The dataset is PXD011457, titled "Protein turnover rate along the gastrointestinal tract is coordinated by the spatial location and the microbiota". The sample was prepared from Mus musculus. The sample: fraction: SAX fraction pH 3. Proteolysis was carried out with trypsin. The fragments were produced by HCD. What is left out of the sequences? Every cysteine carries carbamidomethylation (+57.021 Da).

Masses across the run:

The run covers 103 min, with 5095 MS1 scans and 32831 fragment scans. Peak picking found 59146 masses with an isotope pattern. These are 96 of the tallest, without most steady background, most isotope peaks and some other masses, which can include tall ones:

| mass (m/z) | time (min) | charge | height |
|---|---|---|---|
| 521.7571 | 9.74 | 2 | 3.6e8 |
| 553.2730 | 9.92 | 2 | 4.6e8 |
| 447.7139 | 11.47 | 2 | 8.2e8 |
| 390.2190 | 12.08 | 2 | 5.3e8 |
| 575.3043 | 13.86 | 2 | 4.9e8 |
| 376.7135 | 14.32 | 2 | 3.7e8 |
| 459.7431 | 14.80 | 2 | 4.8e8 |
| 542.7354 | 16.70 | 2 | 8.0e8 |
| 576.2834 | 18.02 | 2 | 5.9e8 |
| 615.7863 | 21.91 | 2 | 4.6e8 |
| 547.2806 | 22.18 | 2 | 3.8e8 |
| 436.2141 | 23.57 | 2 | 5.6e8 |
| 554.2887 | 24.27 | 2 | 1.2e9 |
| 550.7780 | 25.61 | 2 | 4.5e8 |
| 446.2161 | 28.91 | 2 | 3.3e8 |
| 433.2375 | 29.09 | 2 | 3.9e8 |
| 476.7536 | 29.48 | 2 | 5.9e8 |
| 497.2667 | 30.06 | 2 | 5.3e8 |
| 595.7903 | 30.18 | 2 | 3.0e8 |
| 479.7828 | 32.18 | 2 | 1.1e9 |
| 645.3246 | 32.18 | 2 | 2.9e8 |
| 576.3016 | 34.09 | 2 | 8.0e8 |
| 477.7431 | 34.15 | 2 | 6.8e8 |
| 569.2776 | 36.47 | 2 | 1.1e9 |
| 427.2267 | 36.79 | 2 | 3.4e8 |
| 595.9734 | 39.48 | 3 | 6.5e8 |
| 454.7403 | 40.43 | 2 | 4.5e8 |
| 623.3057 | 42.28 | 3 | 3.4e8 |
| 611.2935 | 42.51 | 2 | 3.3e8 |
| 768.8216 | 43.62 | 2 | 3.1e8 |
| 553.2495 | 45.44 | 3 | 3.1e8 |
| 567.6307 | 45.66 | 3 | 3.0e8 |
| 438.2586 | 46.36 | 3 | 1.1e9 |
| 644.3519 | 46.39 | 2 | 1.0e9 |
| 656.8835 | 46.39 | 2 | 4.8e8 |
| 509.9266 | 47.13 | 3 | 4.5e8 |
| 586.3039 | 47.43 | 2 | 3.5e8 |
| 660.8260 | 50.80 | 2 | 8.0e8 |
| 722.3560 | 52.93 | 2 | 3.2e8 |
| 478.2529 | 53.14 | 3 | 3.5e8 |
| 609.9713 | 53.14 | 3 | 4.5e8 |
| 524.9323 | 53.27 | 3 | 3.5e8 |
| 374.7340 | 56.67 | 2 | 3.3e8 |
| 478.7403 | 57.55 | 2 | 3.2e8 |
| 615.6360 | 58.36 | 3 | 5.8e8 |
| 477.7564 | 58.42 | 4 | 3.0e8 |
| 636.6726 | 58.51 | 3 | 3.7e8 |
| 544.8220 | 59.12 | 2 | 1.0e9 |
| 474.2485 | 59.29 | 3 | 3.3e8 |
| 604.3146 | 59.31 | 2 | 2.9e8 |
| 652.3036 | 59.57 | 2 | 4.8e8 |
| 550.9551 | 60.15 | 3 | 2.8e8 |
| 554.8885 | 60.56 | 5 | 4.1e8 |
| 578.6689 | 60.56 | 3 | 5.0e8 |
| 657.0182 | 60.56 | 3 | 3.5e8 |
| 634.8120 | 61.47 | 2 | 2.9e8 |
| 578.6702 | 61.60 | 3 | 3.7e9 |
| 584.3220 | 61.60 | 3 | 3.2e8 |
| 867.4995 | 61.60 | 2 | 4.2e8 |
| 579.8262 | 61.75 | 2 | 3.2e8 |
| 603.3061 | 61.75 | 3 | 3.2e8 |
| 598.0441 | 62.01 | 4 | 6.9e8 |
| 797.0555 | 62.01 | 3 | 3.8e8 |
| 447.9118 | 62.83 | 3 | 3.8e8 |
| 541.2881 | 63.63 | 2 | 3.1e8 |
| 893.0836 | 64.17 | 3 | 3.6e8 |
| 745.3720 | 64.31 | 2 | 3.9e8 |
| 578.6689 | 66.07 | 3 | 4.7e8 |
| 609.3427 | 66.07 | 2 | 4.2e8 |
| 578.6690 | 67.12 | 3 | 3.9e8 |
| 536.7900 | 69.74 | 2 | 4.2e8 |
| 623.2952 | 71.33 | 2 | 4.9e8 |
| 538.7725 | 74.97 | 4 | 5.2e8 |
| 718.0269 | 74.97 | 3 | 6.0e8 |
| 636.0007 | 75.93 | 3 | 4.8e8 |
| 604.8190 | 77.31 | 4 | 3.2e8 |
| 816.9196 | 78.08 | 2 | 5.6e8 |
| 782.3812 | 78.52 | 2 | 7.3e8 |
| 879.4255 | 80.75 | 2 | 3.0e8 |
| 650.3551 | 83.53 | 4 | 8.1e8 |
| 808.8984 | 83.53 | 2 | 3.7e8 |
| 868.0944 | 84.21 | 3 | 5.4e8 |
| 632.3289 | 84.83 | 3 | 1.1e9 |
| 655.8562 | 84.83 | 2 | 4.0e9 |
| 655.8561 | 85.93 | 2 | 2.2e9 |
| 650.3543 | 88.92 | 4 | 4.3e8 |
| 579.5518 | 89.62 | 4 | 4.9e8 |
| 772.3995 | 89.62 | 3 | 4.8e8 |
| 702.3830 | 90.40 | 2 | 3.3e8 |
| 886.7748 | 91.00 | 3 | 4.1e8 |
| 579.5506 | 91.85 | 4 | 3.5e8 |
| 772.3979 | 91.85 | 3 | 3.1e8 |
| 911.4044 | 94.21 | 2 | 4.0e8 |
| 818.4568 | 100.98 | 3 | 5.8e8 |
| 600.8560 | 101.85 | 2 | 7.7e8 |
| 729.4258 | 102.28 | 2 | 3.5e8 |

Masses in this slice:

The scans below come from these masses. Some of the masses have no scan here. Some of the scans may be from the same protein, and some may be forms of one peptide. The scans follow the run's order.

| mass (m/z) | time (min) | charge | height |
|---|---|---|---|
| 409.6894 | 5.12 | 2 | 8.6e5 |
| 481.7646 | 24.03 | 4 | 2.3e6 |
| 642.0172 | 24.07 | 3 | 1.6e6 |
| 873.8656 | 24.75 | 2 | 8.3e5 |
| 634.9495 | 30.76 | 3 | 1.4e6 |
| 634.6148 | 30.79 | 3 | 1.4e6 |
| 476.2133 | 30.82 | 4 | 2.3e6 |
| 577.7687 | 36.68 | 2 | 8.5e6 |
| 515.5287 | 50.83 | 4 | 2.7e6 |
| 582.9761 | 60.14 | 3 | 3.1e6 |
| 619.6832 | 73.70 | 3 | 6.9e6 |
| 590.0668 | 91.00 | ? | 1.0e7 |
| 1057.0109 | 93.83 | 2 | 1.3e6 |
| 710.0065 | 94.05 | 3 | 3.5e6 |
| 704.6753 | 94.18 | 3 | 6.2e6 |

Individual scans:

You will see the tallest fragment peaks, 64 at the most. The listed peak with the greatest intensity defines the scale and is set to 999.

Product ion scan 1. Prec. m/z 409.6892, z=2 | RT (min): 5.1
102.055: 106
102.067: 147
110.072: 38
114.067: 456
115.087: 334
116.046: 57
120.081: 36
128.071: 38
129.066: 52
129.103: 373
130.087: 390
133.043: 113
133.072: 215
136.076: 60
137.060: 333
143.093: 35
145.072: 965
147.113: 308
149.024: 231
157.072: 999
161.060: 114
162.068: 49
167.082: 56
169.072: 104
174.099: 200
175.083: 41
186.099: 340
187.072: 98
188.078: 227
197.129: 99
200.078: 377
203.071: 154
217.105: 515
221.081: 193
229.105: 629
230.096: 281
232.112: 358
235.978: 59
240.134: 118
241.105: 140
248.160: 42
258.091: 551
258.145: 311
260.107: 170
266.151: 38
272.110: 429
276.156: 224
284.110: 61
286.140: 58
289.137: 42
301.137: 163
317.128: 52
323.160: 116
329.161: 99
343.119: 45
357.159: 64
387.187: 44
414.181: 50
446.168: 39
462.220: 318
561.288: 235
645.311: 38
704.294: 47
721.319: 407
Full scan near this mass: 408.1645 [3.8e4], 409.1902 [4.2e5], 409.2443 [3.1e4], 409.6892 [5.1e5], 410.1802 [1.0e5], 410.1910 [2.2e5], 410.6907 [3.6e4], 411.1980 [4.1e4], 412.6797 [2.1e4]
Proposed peptide: PCVGEEK - 0.99
Assignments: Imm-E at 102.055, y(1)-H2O at 129.103, y(1)-NH3 at 130.087, Imm-C(cam) at 133.043, y(1) at 147.113, a(2) at 230.096, b(2) at 258.091, y(2)-H2O at 258.145, y(2) at 276.156, VGE internal at 286.140, CVG internal at 317.128, a(3) at 329.161, b(3) at 357.159, y(3)-H2O at 387.187, b(4) at 414.181, CVGE internal at 446.168, y(4) at 462.220, y(5) at 561.288, y(6)-NH3 at 704.294, y(6) at 721.319

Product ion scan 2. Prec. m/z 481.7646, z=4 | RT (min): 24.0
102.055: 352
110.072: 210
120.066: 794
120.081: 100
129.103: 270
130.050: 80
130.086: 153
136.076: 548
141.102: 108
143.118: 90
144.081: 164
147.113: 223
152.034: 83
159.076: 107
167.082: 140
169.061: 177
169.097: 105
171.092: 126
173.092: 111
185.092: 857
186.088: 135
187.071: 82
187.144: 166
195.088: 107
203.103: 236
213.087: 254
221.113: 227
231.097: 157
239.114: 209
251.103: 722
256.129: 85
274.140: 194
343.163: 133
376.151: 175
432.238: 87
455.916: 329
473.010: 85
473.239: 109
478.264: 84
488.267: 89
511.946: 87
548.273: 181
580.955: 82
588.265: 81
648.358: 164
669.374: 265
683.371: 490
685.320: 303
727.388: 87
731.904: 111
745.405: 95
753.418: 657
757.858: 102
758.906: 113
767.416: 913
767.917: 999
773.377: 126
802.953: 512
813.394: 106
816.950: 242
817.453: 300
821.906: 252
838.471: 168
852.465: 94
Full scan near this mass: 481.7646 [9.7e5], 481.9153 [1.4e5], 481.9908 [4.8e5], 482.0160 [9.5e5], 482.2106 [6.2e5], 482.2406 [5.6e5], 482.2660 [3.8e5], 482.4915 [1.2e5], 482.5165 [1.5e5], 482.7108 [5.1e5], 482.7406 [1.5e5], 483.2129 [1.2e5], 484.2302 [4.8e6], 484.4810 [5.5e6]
Proposed peptide: THTRVSVQRTQAPAVATT - 0.90
Assignments: y(1)-H2O at 102.055, Imm-H at 110.072, y(1) at 120.066, y(2)-H2O at 203.103, y(2) at 221.113, b(2) at 239.114, y(3)-H2O at 274.140, b(11)^3 at 432.238, b(12)^3 at 455.916, b(13)^3 at 488.267, b(14)^3 at 511.946, b(12)^2 at 683.371, b(13)^2 at 731.904, b(14)-NH3^2 at 758.906, b(14)^2 at 767.416, b(14)^2 isotope at 767.917, b(15)^2 at 816.950, b(15)^2 isotope at 817.453, b(16)^2 at 852.465

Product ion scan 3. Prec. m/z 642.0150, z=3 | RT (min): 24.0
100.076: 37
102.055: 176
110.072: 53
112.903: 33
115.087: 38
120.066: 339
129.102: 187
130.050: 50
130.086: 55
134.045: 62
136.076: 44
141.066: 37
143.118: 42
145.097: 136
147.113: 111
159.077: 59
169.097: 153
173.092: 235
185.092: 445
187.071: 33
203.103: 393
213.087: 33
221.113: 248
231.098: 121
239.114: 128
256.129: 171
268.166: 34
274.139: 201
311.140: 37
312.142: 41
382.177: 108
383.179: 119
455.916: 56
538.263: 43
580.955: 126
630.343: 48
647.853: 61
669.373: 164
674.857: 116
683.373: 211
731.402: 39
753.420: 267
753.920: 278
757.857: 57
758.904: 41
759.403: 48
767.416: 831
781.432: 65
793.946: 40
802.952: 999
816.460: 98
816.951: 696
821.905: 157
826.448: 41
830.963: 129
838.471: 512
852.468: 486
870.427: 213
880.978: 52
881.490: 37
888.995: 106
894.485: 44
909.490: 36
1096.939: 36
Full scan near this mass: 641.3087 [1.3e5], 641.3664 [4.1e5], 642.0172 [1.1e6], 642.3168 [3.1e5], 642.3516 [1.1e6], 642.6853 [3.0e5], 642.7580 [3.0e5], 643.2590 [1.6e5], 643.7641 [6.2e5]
The same neutral mass as scan 2, at another charge and at about the same time. The peaks in common include that scan's b(2), b(12)^2, b(14)^2, b(15)^2, b(16)^2, y(1) and y(2).
Proposed peptide: THTRVSVQRTQAPAVATT - 0.99
Assignments: y(1)-H2O at 102.055, Imm-H at 110.072, y(1) at 120.066, AT-CO internal at 145.097, AP internal at 169.097, AT internal at 173.092, y(2)-H2O at 203.103, y(2) at 221.113, b(2) at 239.114, PAV internal at 268.166, y(3)-H2O at 274.139, y(7) at 630.343, b(11)^2 at 647.853, b(12)-NH3^2 at 674.857, b(12)^2 at 683.373, b(14)-NH3^2 at 758.904, b(14)-NH3^2 isotope at 759.403, b(14)^2 at 767.416, b(7) at 781.432, b(15)^2 at 816.951, b(16)^2 at 852.468, a(8) at 881.490, b(17)-NH3^2 at 894.485, b(8) at 909.490

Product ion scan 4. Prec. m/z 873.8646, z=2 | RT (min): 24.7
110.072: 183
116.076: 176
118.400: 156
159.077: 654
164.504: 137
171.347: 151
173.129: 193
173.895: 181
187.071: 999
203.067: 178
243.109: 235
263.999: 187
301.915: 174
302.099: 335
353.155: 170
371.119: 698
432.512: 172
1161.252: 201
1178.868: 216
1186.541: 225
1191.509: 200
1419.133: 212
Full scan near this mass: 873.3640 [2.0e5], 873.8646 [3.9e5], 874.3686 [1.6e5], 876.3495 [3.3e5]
Proposed peptide: no confident match

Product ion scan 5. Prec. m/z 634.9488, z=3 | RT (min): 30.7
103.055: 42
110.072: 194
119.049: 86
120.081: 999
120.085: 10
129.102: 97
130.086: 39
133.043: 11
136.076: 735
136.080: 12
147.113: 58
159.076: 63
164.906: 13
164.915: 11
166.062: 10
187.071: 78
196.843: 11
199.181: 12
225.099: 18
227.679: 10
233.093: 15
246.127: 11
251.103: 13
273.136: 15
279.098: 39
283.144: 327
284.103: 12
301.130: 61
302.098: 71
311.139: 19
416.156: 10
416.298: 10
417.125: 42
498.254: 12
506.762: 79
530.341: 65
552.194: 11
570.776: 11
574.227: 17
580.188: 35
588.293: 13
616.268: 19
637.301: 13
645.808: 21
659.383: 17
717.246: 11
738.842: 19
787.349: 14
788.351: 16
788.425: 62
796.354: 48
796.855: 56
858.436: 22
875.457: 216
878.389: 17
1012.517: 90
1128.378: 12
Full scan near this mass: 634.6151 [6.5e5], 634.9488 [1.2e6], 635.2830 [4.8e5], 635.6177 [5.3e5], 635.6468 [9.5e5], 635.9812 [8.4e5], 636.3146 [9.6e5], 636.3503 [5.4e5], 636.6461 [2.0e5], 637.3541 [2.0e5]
Proposed peptide: FYDADDYHSEENRIK at M+1 - 0.99
Assignments: Imm-H at 110.072, Imm-F at 120.081, y(1)-H2O at 129.102, y(1)-NH3 at 130.086, Imm-Y at 136.076, y(1) at 147.113, DA-CO internal at 159.076, DA internal at 187.071, HS internal at 225.099, YD-CO internal at 251.103, YH-CO internal at 273.136, YD internal at 279.098, a(2) at 283.144, YH internal at 301.130, DAD internal at 302.098, b(2) at 311.139, DYH internal at 416.156, y(3) at 416.298, DADD internal at 417.125, y(8)-NH3^2 at 498.254, y(8)^2 at 506.762, y(4) at 530.341, y(9)^2 at 588.293, y(10)^2 at 645.808, y(5) at 659.383, y(12)^2 at 738.842, y(13)-H2O^2 at 787.349, y(6) at 788.425, y(13)^2 at 796.354, y(13)^2 isotope at 796.855, y(7)-NH3 at 858.436, y(7) at 875.457, y(8) at 1012.517

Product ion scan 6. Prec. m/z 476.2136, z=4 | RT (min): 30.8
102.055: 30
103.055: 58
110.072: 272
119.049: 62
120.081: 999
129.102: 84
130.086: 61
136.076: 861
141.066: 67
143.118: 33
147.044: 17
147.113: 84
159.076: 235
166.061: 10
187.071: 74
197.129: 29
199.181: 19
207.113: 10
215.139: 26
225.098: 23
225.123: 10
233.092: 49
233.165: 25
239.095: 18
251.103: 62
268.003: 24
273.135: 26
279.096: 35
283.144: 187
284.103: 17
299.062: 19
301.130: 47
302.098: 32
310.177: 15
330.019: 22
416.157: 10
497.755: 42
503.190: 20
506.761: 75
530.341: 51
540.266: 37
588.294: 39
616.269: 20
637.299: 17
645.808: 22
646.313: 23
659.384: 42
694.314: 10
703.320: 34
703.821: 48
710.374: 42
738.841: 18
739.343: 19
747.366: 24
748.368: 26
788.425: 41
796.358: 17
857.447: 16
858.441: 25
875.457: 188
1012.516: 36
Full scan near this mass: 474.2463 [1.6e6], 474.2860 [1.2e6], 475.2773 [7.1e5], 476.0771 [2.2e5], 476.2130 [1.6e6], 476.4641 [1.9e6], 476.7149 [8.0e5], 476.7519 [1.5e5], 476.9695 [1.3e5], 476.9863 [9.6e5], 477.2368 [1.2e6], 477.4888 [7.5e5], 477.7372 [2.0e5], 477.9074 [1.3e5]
Proposed peptide: FYDADDYHSEENRIK - 0.99
Assignments: Imm-E at 102.055, Imm-H at 110.072, Imm-F at 120.081, y(1)-H2O at 129.102, y(1)-NH3 at 130.086, Imm-Y at 136.076, y(1) at 147.113, DA-CO internal at 159.076, DA internal at 187.071, HS internal at 225.098, YD-CO internal at 251.103, YH-CO internal at 273.135, YD internal at 279.096, a(2) at 283.144, YH internal at 301.130, DAD internal at 302.098, DYH internal at 416.157, y(8)-H2O^2 at 497.755, DYHS internal at 503.190, y(8)^2 at 506.761, y(4) at 530.341, y(9)^2 at 588.294, y(10)-NH3^2 at 637.299, y(10)^2 at 645.808, y(10)^2 isotope at 646.313, y(5) at 659.384, y(11)-H2O^2 at 694.314, y(11)^2 at 703.320, y(11)^2 isotope at 703.821, y(12)^2 at 738.841, y(12)^2 isotope at 739.343, y(6) at 788.425, y(13)^2 at 796.358, y(7)-H2O at 857.447, y(7) at 875.457, y(8) at 1012.516

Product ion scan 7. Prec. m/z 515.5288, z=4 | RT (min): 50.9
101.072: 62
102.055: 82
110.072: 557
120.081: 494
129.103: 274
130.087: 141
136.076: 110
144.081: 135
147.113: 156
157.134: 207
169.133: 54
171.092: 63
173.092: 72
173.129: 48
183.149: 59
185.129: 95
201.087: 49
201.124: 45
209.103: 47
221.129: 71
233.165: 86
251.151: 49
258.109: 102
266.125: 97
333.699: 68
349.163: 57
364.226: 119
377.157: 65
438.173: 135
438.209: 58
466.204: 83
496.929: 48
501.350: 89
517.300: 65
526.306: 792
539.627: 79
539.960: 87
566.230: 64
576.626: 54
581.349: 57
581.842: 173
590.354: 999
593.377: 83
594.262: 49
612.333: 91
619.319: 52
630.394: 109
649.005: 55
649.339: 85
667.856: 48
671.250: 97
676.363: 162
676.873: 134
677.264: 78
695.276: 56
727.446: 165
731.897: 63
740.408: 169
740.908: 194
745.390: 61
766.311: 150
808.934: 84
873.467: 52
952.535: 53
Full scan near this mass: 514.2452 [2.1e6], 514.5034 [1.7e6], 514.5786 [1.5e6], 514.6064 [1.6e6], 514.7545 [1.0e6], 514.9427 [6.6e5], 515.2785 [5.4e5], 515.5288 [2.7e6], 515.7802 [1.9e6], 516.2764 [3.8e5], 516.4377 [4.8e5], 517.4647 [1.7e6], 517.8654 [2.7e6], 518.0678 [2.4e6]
Proposed peptide: IAEGAHQGDPLSRYIFRK at M+1 - 0.90
Assignments: Imm-Q at 101.072, Imm-E at 102.055, Imm-H at 110.072, Imm-F at 120.081, y(1)-H2O at 129.103, y(1)-NH3 at 130.087, Imm-Y at 136.076, y(1) at 147.113, a(2) at 157.134, AE-CO internal at 173.092, LS-CO internal at 173.129, b(2) at 185.129, AE internal at 201.087, LS internal at 201.124, AH internal at 209.103, AEG internal at 258.109, HQ internal at 266.125, HQGD internal at 438.173, y(13)^3 at 539.627, y(13)^3 isotope at 539.960, y(9)-H2O^2 at 581.349, y(9)-NH3^2 at 581.842, y(9)^2 at 590.354, y(17)^3 at 649.005, y(17)^3 isotope at 649.339, y(12)-NH3^2 at 731.897, y(12)^2 at 740.408, y(12)^2 isotope at 740.908, y(13)^2 at 808.934, y(7)-NH3 at 952.535

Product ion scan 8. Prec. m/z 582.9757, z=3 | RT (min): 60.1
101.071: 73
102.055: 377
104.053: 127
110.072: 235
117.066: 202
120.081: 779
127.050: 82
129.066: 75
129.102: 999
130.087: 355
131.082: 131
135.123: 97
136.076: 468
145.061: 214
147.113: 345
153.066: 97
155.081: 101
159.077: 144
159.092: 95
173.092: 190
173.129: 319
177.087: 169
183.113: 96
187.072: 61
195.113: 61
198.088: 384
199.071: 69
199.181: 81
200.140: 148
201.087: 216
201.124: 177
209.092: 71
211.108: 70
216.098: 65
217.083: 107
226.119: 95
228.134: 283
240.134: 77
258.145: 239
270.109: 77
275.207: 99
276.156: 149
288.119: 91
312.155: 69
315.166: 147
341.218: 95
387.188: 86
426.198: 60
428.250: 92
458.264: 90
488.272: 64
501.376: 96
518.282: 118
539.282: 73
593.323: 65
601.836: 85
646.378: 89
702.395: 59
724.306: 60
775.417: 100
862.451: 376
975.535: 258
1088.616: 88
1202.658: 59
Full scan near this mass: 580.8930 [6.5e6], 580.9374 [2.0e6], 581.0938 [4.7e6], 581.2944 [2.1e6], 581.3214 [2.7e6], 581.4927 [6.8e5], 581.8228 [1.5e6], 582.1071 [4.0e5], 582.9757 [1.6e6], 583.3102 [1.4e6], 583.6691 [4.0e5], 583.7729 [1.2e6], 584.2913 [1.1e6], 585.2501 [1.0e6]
Proposed peptide: GSAESLNLLSEKLEEK - 0.99
Assignments: Imm-E at 102.055, a(2) at 117.066, b(2)-H2O at 127.050, y(1)-H2O at 129.102, y(1)-NH3 at 130.087, b(2) at 145.061, y(1) at 147.113, b(3)-H2O at 198.088, b(3) at 216.098, y(2)-H2O at 258.145, SAE-H2O internal at 270.109, y(2) at 276.156, SAE internal at 288.119, SLN internal at 315.166, LNL internal at 341.218, y(3)-H2O at 387.188, SLNL internal at 428.250, LSEK internal at 458.264, y(8)^2 at 488.272, y(4) at 518.282, y(10)-NH3^2 at 593.323, y(10)^2 at 601.836, y(5) at 646.378, y(6) at 775.417, y(7) at 862.451, y(8) at 975.535, y(9) at 1088.616, y(10) at 1202.658

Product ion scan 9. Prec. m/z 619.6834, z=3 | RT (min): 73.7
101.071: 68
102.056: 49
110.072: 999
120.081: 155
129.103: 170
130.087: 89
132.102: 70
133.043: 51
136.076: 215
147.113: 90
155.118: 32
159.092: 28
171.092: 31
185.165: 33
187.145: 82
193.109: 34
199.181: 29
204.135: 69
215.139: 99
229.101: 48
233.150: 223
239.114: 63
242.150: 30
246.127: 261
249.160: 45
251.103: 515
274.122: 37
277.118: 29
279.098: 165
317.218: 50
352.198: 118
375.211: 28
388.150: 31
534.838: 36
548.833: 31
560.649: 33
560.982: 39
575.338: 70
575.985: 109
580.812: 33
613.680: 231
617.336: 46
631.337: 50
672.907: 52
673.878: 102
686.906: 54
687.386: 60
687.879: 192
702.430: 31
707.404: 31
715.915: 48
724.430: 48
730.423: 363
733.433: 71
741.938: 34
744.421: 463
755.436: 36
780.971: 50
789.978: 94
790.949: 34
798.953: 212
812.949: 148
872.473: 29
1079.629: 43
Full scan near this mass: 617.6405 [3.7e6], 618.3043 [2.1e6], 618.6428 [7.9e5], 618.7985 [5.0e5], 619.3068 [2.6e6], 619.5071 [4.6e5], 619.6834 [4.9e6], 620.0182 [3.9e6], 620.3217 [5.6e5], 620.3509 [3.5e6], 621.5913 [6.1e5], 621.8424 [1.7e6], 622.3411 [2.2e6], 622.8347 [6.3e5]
Proposed peptide: DYIQQLRSRTIIHTL - 0.99
Assignments: Imm-Q at 101.071, Imm-H at 110.072, y(1) at 132.102, Imm-Y at 136.076, y(2)-H2O at 215.139, y(2) at 233.150, HT internal at 239.114, y(4)^2 at 242.150, a(2) at 251.103, b(2) at 279.098, y(3)-H2O at 352.198, y(9)^2 at 548.833, b(9)^2 at 580.812, prec-H2O^3 at 613.680, b(10)^2 at 631.337, b(11)^2 at 687.879, y(12)-H2O^2 at 724.430, y(12)^2 at 733.433, b(12)^2 at 744.421, y(13)-H2O^2 at 780.971, y(13)^2 at 789.978, b(13)^2 at 812.949, y(9)-NH3 at 1079.629

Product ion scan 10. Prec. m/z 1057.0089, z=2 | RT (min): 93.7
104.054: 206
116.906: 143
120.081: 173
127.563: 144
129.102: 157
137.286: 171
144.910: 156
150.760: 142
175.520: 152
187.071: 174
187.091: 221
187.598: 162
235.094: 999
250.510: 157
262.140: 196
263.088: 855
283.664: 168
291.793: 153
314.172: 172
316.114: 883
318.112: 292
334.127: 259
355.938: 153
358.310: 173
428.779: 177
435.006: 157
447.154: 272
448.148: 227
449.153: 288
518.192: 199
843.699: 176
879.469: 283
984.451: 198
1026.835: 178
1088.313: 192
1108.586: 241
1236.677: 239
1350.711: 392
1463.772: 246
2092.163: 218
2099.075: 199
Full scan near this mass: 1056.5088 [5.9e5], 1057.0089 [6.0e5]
Proposed peptide: MMADEALDSGLVSRVFQDK at M+1 - 0.90
Assignments: Imm-M at 104.054, Imm-F at 120.081, y(1)-H2O at 129.102, AD internal at 187.071, a(2) at 235.094, y(2) at 262.140, b(2) at 263.088, EAL internal at 314.172, b(3)-H2O at 316.114, MAD internal at 318.112, b(3) at 334.127, MADE internal at 447.154, b(4) at 449.153, y(7) at 879.469, y(12) at 1350.711

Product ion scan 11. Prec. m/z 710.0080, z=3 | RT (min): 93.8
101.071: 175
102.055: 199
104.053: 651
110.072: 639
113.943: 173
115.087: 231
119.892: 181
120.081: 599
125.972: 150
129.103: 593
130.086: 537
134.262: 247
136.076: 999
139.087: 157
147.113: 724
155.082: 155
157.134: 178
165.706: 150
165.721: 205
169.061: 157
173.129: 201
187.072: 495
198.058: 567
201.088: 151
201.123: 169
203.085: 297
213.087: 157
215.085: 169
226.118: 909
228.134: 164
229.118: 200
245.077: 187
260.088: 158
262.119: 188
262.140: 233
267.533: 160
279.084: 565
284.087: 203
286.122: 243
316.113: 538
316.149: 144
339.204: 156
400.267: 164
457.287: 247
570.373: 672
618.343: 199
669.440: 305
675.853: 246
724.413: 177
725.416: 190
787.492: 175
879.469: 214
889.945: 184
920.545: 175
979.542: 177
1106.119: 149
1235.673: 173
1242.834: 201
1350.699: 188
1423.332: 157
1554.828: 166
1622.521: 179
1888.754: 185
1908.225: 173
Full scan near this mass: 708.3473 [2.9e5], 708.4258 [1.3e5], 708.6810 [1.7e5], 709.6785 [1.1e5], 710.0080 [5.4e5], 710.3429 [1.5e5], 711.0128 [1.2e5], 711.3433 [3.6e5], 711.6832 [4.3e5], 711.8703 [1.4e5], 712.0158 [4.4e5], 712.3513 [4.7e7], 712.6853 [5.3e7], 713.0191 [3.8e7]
Proposed peptide: MM(ox)ADEALDSGLVSRVFQDK - 0.65; or M(ox)MADEALDSGLVSRVFQDK - 0.25
Assignments (best match): Imm-Q at 101.071, Imm-E at 102.055, Imm-M at 104.053, Imm-F at 120.081, y(1)-H2O at 129.103, y(1)-NH3 at 130.086, y(1) at 147.113, b(2)-CH4SO at 215.085, DSG internal at 260.088, y(2) at 262.140, b(2) at 279.084, b(3)-CH4SO at 286.122, ADE internal at 316.113, LDS internal at 316.149, y(11)^2 at 618.343, y(12)^2 at 675.853, y(7) at 879.469, y(16)^2 at 889.945, y(11) at 1235.673, y(12) at 1350.699

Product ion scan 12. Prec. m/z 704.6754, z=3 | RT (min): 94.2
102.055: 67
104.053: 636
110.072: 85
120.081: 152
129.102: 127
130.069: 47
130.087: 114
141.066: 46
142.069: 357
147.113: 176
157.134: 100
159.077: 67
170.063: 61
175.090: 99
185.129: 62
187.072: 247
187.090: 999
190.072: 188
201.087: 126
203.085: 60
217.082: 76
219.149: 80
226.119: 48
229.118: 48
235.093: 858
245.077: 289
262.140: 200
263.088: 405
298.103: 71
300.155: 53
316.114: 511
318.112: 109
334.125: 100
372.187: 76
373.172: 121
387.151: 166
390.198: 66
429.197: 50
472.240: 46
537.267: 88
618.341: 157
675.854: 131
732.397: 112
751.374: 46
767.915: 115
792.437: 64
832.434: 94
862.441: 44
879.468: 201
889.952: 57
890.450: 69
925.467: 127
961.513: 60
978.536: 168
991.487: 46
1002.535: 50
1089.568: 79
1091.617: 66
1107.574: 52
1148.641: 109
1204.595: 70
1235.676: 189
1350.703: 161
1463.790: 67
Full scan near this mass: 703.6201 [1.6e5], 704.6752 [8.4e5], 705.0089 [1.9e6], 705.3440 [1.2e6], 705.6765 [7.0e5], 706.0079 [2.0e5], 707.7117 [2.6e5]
Proposed peptide: MMADEALDSGLVSRVFQDK - 0.99
Assignments: Imm-E at 102.055, Imm-M at 104.053, Imm-F at 120.081, y(1)-H2O at 129.102, y(1)-NH3 at 130.087, y(1) at 147.113, AL-CO internal at 157.134, AD-CO internal at 159.077, MA-CO internal at 175.090, AL internal at 185.129, AD internal at 187.072, y(3)-NH3^2 at 187.090, EA internal at 201.087, MA internal at 203.085, LD internal at 229.118, a(2) at 235.093, b(2)-H2O at 245.077, y(2) at 262.140, b(2) at 263.088, ALD internal at 300.155, b(3)-H2O at 316.114, MAD internal at 318.112, b(3) at 334.125, y(3)-H2O at 372.187, y(3)-NH3 at 373.172, ADEA internal at 387.151, y(3) at 390.198, DEAL internal at 429.197, y(4) at 537.267, y(11)^2 at 618.341, y(12)^2 at 675.854, y(13)^2 at 732.397, y(14)^2 at 767.915, y(6) at 792.437, y(15)^2 at 832.434, y(7)-NH3 at 862.441, y(7) at 879.468, y(16)^2 at 889.952, y(16)^2 isotope at 890.450, y(17)^2 at 925.467, y(8)-NH3 at 961.513, y(8) at 978.536, y(9) at 1091.617, y(10) at 1148.641, y(11) at 1235.676, y(12) at 1350.703, y(13) at 1463.790

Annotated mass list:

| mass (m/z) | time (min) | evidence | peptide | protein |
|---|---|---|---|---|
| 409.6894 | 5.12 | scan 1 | PCVGEEK | Dnajc11 |
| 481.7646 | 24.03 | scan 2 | THTRVSVQRTQAPAVATT | Rps2 |
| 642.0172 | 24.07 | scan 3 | THTRVSVQRTQAPAVATT | Rps2 |
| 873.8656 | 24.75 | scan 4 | not assigned | - |
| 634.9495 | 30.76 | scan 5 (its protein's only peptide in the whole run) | FYDADDYHSEENRIK at M+1 | Idnk (rests on one peptide) |
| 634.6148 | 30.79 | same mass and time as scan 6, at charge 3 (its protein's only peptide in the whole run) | FYDADDYHSEENRIK | Idnk (rests on one peptide) |
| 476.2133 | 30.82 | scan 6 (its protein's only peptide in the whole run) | FYDADDYHSEENRIK | Idnk (rests on one peptide) |
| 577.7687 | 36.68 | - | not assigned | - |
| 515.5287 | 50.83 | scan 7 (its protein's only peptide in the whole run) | IAEGAHQGDPLSRYIFRK at M+1 | Nagk (rests on one peptide) |
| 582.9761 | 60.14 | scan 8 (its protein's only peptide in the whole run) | GSAESLNLLSEKLEEK | Ccdc68 (rests on one peptide) |
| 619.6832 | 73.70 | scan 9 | DYIQQLRSRTIIHTL | Mrpl22 |
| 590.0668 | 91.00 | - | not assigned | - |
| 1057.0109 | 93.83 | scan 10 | MMADEALDSGLVSRVFQDK at M+1 | Ech1 |
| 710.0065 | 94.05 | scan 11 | MM(ox)ADEALDSGLVSRVFQDK (site uncertain) | Ech1 |
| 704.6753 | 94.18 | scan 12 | MMADEALDSGLVSRVFQDK | Ech1 |